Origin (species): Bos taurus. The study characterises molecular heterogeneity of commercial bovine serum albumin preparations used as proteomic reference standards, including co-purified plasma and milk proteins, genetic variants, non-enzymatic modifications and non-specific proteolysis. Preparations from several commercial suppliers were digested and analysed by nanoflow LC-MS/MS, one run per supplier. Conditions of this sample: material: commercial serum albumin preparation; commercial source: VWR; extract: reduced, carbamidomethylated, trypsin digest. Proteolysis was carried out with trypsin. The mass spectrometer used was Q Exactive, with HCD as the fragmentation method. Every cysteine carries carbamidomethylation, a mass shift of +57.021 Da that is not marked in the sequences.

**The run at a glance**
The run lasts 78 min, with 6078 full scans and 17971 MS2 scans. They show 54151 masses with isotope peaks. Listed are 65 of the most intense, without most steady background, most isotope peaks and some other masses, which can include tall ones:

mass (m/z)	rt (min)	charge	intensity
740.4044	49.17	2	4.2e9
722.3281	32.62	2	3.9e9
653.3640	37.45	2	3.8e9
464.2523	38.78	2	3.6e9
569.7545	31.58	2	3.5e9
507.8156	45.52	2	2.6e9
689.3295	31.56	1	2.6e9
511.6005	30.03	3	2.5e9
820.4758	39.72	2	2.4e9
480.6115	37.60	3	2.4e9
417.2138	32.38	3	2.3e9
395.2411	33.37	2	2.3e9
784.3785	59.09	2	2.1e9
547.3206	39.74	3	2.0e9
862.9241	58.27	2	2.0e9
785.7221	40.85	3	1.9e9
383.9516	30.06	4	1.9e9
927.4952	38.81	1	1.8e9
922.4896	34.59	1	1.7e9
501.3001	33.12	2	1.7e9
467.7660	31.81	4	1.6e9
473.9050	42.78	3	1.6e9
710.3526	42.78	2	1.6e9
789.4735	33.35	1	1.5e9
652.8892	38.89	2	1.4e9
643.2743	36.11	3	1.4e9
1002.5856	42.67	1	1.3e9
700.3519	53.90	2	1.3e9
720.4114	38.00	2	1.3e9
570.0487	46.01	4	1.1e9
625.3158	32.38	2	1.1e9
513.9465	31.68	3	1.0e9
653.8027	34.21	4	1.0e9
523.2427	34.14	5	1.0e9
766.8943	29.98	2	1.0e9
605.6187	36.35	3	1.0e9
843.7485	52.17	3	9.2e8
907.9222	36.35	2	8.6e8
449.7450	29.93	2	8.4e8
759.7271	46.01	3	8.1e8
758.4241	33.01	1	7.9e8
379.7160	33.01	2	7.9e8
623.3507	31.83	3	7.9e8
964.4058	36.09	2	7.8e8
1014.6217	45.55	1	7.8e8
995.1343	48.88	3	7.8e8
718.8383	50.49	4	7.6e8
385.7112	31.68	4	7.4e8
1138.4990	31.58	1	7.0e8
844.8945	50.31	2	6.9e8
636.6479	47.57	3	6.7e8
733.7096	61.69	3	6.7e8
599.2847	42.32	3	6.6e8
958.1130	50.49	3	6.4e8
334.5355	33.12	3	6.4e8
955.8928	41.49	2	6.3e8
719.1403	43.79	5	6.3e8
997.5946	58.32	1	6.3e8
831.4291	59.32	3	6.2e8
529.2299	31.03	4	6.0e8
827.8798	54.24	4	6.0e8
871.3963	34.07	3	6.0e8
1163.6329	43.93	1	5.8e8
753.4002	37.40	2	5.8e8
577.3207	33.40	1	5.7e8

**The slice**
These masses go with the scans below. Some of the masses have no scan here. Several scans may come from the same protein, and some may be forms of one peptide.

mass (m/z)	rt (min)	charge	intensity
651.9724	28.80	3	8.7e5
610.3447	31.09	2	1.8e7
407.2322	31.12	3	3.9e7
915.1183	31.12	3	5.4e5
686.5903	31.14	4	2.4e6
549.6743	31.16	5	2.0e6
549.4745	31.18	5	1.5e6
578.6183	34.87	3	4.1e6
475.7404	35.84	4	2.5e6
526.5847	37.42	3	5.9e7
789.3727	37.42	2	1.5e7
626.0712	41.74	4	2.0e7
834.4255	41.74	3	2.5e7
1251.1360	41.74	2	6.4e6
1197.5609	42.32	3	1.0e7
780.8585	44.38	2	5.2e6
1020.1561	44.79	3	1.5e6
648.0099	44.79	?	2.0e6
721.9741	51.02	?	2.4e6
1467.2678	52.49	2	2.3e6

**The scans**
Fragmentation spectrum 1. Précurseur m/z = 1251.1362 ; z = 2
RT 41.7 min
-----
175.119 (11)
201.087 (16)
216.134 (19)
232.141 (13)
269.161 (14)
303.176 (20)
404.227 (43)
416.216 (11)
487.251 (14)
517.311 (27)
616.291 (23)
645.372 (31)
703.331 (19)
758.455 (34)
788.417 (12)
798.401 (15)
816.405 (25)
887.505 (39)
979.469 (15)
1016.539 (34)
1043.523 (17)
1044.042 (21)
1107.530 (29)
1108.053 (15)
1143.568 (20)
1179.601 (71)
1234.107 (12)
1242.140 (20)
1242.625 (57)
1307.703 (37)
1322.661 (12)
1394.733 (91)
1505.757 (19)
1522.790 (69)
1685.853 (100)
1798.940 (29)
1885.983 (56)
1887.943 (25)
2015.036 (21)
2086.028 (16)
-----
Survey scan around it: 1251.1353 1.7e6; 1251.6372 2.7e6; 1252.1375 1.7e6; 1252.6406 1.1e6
Putative IDs:
1) SKAEAESLYQSKYEELQITAGR (prob. 99%)
Peaks accounted for: 175.119 = y1, 201.087 = internal AE, 216.134 = b2, 232.141 = y2, 269.161 = b3-H2O, 303.176 = y3, 404.227 = y4, 416.216 = b4, 487.251 = b5, 517.311 = y5, 616.291 = b6, 645.372 = y6, 703.331 = b7, 758.455 = y7, 788.417 = a8, 798.401 = b8-H2O, 816.405 = b8, 887.505 = y8, 979.469 = b9, 1016.539 = y9, 1043.523 = y18(2+), 1107.530 = b10, 1108.053 = y19(2+), 1143.568 = y20(2+), 1179.601 = y10, 1242.140 = prec-H2O(2+), 1242.625 = prec-NH3(2+), 1307.703 = y11, 1322.661 = b12, 1394.733 = y12, 1505.757 = y13-NH3, 1522.790 = y13, 1685.853 = y14, 1798.940 = y15, 1885.983 = y16, 2015.036 = y17, 2086.028 = y18

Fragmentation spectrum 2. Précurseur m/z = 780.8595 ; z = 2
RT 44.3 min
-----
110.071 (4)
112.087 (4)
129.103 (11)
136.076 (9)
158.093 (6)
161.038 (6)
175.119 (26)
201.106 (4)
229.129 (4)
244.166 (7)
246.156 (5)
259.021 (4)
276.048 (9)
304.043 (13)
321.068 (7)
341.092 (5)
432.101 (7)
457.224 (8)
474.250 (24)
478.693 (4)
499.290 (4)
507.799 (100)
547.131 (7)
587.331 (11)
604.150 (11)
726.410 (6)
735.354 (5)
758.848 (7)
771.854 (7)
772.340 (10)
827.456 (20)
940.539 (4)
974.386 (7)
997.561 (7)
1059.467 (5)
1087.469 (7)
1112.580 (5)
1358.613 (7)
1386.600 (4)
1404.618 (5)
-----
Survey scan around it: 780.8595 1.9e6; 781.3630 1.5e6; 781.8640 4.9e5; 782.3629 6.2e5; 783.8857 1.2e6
Putative IDs:
1) CCQ[Ammonia-loss]DGLTRLPMAR (prob. 75%)
Peaks accounted for: 112.087 = Imm-R-NH3, 158.093 = y1-NH3, 175.119 = y1, 229.129 = y2-NH3, 246.156 = y2, 321.068 = b2, 432.101 = b3, 457.224 = y4-NH3, 474.250 = y4, 478.693 = b8-H2O(2+), 499.290 = y9-NH3(2+), 507.799 = y9(2+), 547.131 = b4, 587.331 = y5, 604.150 = b5, 726.410 = y6-NH3, 771.854 = prec-H2O(2+), 772.340 = prec-NH3(2+), 827.456 = y7-NH3, 940.539 = y8-NH3, 974.386 = b8, 997.561 = y9-NH3, 1059.467 = a9, 1087.469 = b9, 1358.613 = a12, 1386.600 = b12

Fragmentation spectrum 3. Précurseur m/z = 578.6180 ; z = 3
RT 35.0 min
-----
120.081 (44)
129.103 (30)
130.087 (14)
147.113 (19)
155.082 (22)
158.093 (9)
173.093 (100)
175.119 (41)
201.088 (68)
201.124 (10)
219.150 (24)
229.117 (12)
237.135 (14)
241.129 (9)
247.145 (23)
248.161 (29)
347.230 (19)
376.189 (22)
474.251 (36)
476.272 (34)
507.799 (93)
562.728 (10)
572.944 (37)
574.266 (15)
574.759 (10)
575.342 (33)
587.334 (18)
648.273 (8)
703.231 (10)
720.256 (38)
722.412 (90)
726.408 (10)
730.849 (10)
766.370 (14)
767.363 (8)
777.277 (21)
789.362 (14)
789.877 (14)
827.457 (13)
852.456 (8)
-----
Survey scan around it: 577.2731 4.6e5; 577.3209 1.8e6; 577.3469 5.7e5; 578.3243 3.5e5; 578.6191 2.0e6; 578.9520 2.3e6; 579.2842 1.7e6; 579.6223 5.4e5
Putative IDs:
1) RCCQDGLTRLPMAR (prob. 90%)
Peaks accounted for: 158.093 = y1-NH3, 175.119 = y1, 229.117 = y4-NH3(2+), 474.251 = y4, 507.799 = y9(2+), 572.944 = prec-NH3(3+), 587.334 = y5, 703.231 = b5-NH3, 720.256 = b5, 726.408 = y6-NH3, 777.277 = b6, 827.457 = y7-NH3

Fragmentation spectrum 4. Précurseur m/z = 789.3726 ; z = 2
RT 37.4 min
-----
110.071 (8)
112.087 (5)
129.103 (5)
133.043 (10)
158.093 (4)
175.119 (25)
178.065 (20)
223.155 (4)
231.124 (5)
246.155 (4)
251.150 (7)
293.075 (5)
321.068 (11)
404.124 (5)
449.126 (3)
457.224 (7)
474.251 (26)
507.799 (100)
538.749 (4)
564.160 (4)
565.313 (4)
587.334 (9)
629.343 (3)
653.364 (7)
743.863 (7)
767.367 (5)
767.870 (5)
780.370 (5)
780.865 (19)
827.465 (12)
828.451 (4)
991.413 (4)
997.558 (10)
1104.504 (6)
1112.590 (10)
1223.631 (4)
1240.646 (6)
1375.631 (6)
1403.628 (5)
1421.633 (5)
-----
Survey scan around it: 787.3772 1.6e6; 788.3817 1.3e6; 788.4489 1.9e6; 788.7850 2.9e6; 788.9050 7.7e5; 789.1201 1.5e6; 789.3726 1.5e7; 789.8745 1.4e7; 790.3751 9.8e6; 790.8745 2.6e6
Compared with scan 3, this peptide measures about 156.10 Da lighter. Shared peaks include scan 3's y1, y4, y5 and y9(2+). Shifted by that mass: that scan's b5 to 564.160 (b4 here).
Putative IDs:
1) CCQDGLTRLPMAR (prob. 99%)
Peaks accounted for: 112.087 = Imm-R-NH3, 133.043 = a1, 158.093 = y1-NH3, 175.119 = y1, 246.155 = y2, 293.075 = a2, 321.068 = b2, 404.124 = internal CQD, 449.126 = b3, 457.224 = y4-NH3, 474.251 = y4, 507.799 = y9(2+), 564.160 = b4, 565.313 = y10(2+), 587.334 = y5, 629.343 = y11(2+), 780.370 = prec-H2O(2+), 780.865 = prec-NH3(2+), 827.465 = y7-NH3, 991.413 = b8, 997.558 = y9-NH3, 1104.504 = b9, 1112.590 = y10-NH3, 1240.646 = y11-NH3, 1375.631 = a12, 1403.628 = b12

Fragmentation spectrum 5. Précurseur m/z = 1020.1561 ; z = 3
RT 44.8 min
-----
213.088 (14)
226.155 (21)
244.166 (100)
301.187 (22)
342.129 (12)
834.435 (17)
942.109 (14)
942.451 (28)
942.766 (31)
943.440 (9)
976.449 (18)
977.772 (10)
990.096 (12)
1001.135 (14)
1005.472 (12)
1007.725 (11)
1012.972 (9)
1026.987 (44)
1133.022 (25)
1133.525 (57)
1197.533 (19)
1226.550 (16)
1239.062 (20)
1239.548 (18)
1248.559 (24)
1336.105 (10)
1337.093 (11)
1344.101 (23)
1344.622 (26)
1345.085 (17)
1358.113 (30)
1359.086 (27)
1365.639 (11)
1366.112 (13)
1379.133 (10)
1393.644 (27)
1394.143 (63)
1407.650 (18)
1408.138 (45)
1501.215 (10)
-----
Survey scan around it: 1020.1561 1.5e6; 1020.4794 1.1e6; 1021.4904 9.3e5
Putative IDs:
1) LADSSSRSHDSQERVTEGSPTGSVDTKPK (prob. 30%)
2) GDTGPPGPQGLQGLPGTSGPPGENGKPGEPGPK plus an aluminium ion in place of three protons (+23.958 Da), site not determined (prob. 5%)
Peaks accounted for (best match): 226.155 = y2-H2O, 244.166 = y2, 943.440 = b17(2+), 1344.101 = b26(2+), 1408.138 = b27(2+)

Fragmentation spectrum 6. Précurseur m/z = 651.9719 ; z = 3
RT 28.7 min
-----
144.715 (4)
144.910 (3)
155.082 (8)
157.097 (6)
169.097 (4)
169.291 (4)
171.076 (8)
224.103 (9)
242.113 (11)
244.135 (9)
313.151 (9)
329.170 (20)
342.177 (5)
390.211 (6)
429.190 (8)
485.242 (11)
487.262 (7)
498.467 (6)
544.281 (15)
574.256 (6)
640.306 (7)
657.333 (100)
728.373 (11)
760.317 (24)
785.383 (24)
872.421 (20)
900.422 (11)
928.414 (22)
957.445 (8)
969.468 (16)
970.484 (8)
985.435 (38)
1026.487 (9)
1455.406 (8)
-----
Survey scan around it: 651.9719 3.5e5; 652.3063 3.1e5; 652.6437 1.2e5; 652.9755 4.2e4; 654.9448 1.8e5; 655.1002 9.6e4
Putative IDs:
1) SGDRGETGPAGPSGAP[Oxidation]GPAGSR (prob. 90%)
Peaks accounted for: 155.082 = internal GP, 169.097 = internal PA, 171.076 = internal P[Oxidation]G, 224.103 = internal GPS-H2O, 242.113 = internal GPS, 244.135 = y5(2+), 313.151 = internal AGPS, 329.170 = y7(2+), 390.211 = y4, 429.190 = b9(2+), 485.242 = y11(2+), 487.262 = y5, 544.281 = y6, 640.306 = y7-NH3, 657.333 = y7, 728.373 = y8, 760.317 = b8, 785.383 = y9, 872.421 = y10, 900.422 = a10, 928.414 = b10, 969.468 = y11, 985.435 = b11, 1026.487 = y12

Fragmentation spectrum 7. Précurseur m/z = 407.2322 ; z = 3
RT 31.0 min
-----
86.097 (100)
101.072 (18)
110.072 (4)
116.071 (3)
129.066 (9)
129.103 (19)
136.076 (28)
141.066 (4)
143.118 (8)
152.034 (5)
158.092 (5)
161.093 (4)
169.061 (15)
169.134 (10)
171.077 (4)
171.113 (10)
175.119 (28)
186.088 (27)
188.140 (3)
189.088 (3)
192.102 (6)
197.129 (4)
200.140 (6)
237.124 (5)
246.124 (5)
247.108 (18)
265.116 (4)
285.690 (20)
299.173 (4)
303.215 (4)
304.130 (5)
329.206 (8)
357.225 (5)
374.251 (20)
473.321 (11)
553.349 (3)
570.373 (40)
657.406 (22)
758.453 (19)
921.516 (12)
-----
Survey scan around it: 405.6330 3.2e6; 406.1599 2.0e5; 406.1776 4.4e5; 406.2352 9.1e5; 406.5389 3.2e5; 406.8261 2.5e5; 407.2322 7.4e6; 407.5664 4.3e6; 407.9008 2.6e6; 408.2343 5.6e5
Putative IDs:
1) LGQYTSPVAKR (prob. 99%)
Peaks accounted for: 86.097 = Imm-L/I, 101.072 = Imm-Q, 136.076 = Imm-Y, 143.118 = a2, 158.092 = y1-NH3, 161.093 = internal TS-CO, 169.134 = internal PV-CO, 171.077 = internal TS-H2O, 171.113 = b2, 175.119 = y1, 186.088 = internal GQ, 189.088 = internal TS, 197.129 = internal PV, 200.140 = internal AK, 237.124 = internal YT-CO, 247.108 = internal YT-H2O, 265.116 = internal YT, 285.690 = y5(2+), 299.173 = b3, 303.215 = y2, 329.206 = y6(2+), 357.225 = y3-NH3, 374.251 = y3, 473.321 = y4, 553.349 = y5-NH3, 570.373 = y5, 657.406 = y6, 758.453 = y7, 921.516 = y8

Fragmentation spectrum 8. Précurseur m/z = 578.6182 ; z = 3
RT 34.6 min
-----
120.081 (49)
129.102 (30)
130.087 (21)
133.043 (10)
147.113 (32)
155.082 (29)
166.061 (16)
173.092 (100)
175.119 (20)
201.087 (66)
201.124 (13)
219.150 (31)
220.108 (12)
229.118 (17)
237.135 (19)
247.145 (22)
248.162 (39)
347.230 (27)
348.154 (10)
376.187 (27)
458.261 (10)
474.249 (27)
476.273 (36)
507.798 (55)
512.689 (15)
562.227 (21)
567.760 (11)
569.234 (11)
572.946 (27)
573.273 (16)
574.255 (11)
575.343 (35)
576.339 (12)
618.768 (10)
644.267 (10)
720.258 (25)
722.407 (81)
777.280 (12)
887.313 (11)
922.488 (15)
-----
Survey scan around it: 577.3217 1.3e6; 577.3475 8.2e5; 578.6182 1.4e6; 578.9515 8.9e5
The same precursor as scan 3 and at about the same time. The peaks in common include that scan's b5, b6, y1, y4 and y9(2+).
Putative IDs:
1) RCCQDGLTRLPMAR (prob. 90%)
Peaks accounted for: 133.043 = Imm-C(cam), 175.119 = y1, 229.118 = y4-NH3(2+), 474.249 = y4, 507.798 = y9(2+), 572.946 = prec-NH3(3+), 574.255 = b9(2+), 720.258 = b5, 777.280 = b6

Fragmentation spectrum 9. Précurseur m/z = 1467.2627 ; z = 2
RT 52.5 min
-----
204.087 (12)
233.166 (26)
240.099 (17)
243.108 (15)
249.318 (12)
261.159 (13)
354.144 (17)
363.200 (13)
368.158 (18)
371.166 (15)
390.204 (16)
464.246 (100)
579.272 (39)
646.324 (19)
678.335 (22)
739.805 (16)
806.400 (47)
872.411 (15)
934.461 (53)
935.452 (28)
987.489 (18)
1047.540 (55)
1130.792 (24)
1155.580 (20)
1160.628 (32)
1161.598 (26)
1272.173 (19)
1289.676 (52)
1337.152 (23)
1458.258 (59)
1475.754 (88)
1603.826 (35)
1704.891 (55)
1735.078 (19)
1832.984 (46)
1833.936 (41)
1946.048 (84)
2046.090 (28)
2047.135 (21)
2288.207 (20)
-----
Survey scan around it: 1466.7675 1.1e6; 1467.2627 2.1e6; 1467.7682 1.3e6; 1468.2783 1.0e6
Putative IDs:
1) FLEQQNQVLQ[Deamidated]TKWELLQQVDTSTR (prob. 80%)
2) FLEQQNQVLQTKWELLQQVDTSTR as its M+1 isotope (prob. 15%)
Peaks accounted for (best match): 233.166 = a2, 243.108 = internal QN, 261.159 = b2, 363.200 = y3, 371.166 = internal QQN, 390.204 = b3, 464.246 = y4, 579.272 = y5, 646.324 = b5, 678.335 = y6, 806.400 = y7, 934.461 = y8, 987.489 = b8, 1047.540 = y9, 1160.628 = y10, 1289.676 = y11, 1458.258 = prec-H2O(2+), 1475.754 = y12, 1603.826 = y13, 1704.891 = y14, 1833.936 = y15, 2046.090 = y17, 2288.207 = y19

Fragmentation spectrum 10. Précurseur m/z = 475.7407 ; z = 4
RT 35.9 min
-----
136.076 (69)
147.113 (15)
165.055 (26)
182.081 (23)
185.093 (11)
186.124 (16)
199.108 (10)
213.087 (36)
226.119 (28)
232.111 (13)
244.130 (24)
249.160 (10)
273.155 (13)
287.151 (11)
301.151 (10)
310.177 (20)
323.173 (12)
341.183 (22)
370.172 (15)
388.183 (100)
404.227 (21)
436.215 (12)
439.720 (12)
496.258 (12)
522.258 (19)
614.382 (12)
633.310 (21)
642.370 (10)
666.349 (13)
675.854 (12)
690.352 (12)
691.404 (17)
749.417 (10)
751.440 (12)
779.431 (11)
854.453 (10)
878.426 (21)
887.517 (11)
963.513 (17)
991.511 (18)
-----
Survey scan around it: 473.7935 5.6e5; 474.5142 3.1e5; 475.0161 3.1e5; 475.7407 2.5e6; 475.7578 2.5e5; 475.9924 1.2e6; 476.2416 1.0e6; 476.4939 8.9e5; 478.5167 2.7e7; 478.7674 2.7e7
Putative IDs:
1) SGKDPN[Deamidated]HFRPAGLPDKY (prob. 75%)
Peaks accounted for: 136.076 = Imm-Y, 182.081 = y1, 226.119 = internal PAG, 273.155 = b3, 301.151 = internal GKD, 310.177 = y2, 341.183 = internal KDP, 370.172 = b4-H2O, 388.183 = b4, 522.258 = y4, 633.310 = b12(2+)

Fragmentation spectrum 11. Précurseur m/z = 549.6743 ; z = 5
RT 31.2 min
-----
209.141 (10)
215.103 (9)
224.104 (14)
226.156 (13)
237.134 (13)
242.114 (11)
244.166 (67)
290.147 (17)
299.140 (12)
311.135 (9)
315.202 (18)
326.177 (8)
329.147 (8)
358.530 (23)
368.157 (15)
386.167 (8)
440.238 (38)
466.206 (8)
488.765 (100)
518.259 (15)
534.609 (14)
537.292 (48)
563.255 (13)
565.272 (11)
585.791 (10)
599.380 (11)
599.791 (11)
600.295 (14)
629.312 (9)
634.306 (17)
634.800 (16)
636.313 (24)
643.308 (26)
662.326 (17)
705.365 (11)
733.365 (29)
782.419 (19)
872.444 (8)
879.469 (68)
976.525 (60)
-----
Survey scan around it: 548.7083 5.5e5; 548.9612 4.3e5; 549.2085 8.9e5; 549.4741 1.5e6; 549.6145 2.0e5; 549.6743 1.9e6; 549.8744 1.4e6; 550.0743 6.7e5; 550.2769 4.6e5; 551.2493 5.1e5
Putative IDs:
1) VDKKNEGTYYSPSGSGPPPSGSHVAPK as its M+1 isotope (prob. 90%)
Peaks accounted for: 209.141 = internal HV-CO, 215.103 = b2, 224.104 = internal PSG-H2O, 226.156 = y2-H2O, 237.134 = internal HV, 242.114 = internal PSG, 244.166 = y2, 315.202 = y3, 326.177 = y10(3+), 329.147 = internal SPSG, 358.530 = y11(3+), 386.167 = internal PSGSG, 440.238 = y9(2+), 466.206 = internal PSGSH, 488.765 = y10(2+), 518.259 = b9(2+), 537.292 = y11(2+), 563.255 = internal PPSGSH, 565.272 = internal PSGSHV, 599.791 = b10(2+), 600.295 = b10(2+) iso1, 629.312 = y14-NH3(2+), 634.306 = b11-H2O(2+), 634.800 = b11-NH3(2+), 643.308 = b11(2+), 782.419 = y8, 872.444 = b8, 879.469 = y9, 976.525 = y10

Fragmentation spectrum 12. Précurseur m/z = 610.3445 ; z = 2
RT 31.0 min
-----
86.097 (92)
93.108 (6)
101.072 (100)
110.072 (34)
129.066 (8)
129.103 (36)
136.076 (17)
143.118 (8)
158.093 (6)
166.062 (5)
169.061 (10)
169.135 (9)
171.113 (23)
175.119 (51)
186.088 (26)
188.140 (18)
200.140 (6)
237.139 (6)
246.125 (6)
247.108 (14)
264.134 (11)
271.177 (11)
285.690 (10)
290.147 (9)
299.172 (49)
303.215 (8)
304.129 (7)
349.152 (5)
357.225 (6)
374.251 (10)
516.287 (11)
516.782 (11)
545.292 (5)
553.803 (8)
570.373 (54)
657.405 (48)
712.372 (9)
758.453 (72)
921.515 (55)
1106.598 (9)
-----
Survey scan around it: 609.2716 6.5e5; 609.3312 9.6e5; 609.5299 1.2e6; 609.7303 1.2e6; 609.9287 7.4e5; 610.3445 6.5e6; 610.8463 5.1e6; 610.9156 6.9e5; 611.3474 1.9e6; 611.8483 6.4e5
Same neutral mass as scan 7, in a different charge state and at about the same time. Recurring here: scan 7's y1, y2, y3, y5, y5(2+), y6, y7 and y8.
Putative IDs:
1) LGQYTSPVAKR (prob. 99%)
Peaks accounted for: 86.097 = Imm-L/I, 101.072 = Imm-Q, 136.076 = Imm-Y, 143.118 = a2, 158.093 = y1-NH3, 171.113 = b2, 175.119 = y1, 186.088 = internal GQ, 200.140 = internal AK, 271.177 = a3, 285.690 = y5(2+), 299.172 = b3, 303.215 = y2, 349.152 = internal GQY, 357.225 = y3-NH3, 374.251 = y3, 516.287 = y9-H2O(2+), 516.782 = y9-NH3(2+), 545.292 = y10-NH3(2+), 553.803 = y10(2+), 570.373 = y5, 657.405 = y6, 758.453 = y7, 921.515 = y8, 1106.598 = y10

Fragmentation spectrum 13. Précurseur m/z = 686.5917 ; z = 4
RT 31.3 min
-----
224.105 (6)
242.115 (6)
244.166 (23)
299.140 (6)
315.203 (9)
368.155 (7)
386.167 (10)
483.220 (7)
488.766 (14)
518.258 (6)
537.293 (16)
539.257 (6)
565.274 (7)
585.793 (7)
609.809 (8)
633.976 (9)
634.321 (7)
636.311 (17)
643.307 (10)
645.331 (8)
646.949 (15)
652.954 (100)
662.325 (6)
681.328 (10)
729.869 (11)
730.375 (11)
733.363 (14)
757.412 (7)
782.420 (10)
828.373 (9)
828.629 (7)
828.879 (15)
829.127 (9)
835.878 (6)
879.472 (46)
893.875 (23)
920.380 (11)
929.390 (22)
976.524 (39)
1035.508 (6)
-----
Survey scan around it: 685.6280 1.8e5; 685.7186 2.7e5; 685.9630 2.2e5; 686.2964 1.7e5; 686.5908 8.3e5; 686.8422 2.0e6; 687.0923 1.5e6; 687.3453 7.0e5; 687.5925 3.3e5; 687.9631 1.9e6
Putative IDs:
1) VDKKNEGTYYSPSGSGPPPSGSHVAPK (prob. 90%)
Peaks accounted for: 224.105 = internal PSG-H2O, 242.115 = internal PSG, 244.166 = y2, 315.203 = y3, 386.167 = internal PSGSG, 483.220 = internal PSGSGP, 488.766 = y10(2+), 518.258 = b9(2+), 537.293 = y11(2+), 565.274 = internal PSGSHV, 643.307 = b11(2+), 729.869 = y16(2+), 730.375 = y16(2+) iso1, 782.420 = y8, 835.878 = b16(2+), 879.472 = y9, 976.524 = y10, 1035.508 = b9

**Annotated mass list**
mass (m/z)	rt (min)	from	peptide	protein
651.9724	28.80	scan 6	SGDRGETGPAGPSGAP[Oxidation]GPAGSR	COL3A1
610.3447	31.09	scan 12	LGQYTSPVAKR	C4
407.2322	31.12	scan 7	LGQYTSPVAKR	C4
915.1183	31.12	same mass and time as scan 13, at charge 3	VDKKNEGTYYSPSGSGPPPSGSHVAPK	ferroxidase (A0A3Q1NJB1)
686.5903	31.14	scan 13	VDKKNEGTYYSPSGSGPPPSGSHVAPK	ferroxidase (A0A3Q1NJB1)
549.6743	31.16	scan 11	VDKKNEGTYYSPSGSGPPPSGSHVAPK as its M+1 isotope	ferroxidase (A0A3Q1NJB1)
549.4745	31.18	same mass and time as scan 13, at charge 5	VDKKNEGTYYSPSGSGPPPSGSHVAPK	ferroxidase (A0A3Q1NJB1)
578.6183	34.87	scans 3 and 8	RCCQDGLTRLPMAR	C4
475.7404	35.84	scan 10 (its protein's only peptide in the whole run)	SGKDPN[Deamidated]HFRPAGLPDKY (uncertain)	SAA3 (or a close relative), if the peptide is right (rests on one peptide)
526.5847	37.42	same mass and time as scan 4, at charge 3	CCQDGLTRLPMAR	C4
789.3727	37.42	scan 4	CCQDGLTRLPMAR	C4
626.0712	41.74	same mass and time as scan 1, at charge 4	SKAEAESLYQSKYEELQITAGR	KRT1 of Homo sapiens (or a close relative), a contaminant
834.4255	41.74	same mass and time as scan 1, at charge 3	SKAEAESLYQSKYEELQITAGR	KRT1 of Homo sapiens (or a close relative), a contaminant
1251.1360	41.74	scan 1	SKAEAESLYQSKYEELQITAGR	KRT1 of Homo sapiens (or a close relative), a contaminant
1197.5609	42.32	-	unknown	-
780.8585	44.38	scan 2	CCQ[Ammonia-loss]DGLTRLPMAR (uncertain)	C4, if the peptide is right
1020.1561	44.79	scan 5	LADSSSRSHDSQERVTEGSPTGSVDTKPK (only a guess)	-
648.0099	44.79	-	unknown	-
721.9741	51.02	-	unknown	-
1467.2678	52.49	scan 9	FLEQQNQVLQ[Deamidated]TKWELLQQVDTSTR (uncertain)	KRT1 of Homo sapiens (or a close relative), a contaminant

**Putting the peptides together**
- Scans 1 and 9: 2 peptides of Keratin, type II cytoskeletal 1 (KRT1, P04264, Homo sapiens), a common contaminant. These scans cover residues 200-223 and 365-386 of its 644 residues.
- Scans 3, 4, 7, 8 and 12: 3 peptides of Complement C4 (C4, P01030). These scans cover residues 689-712 of its 1741 residues. Scan 2 may belong here too.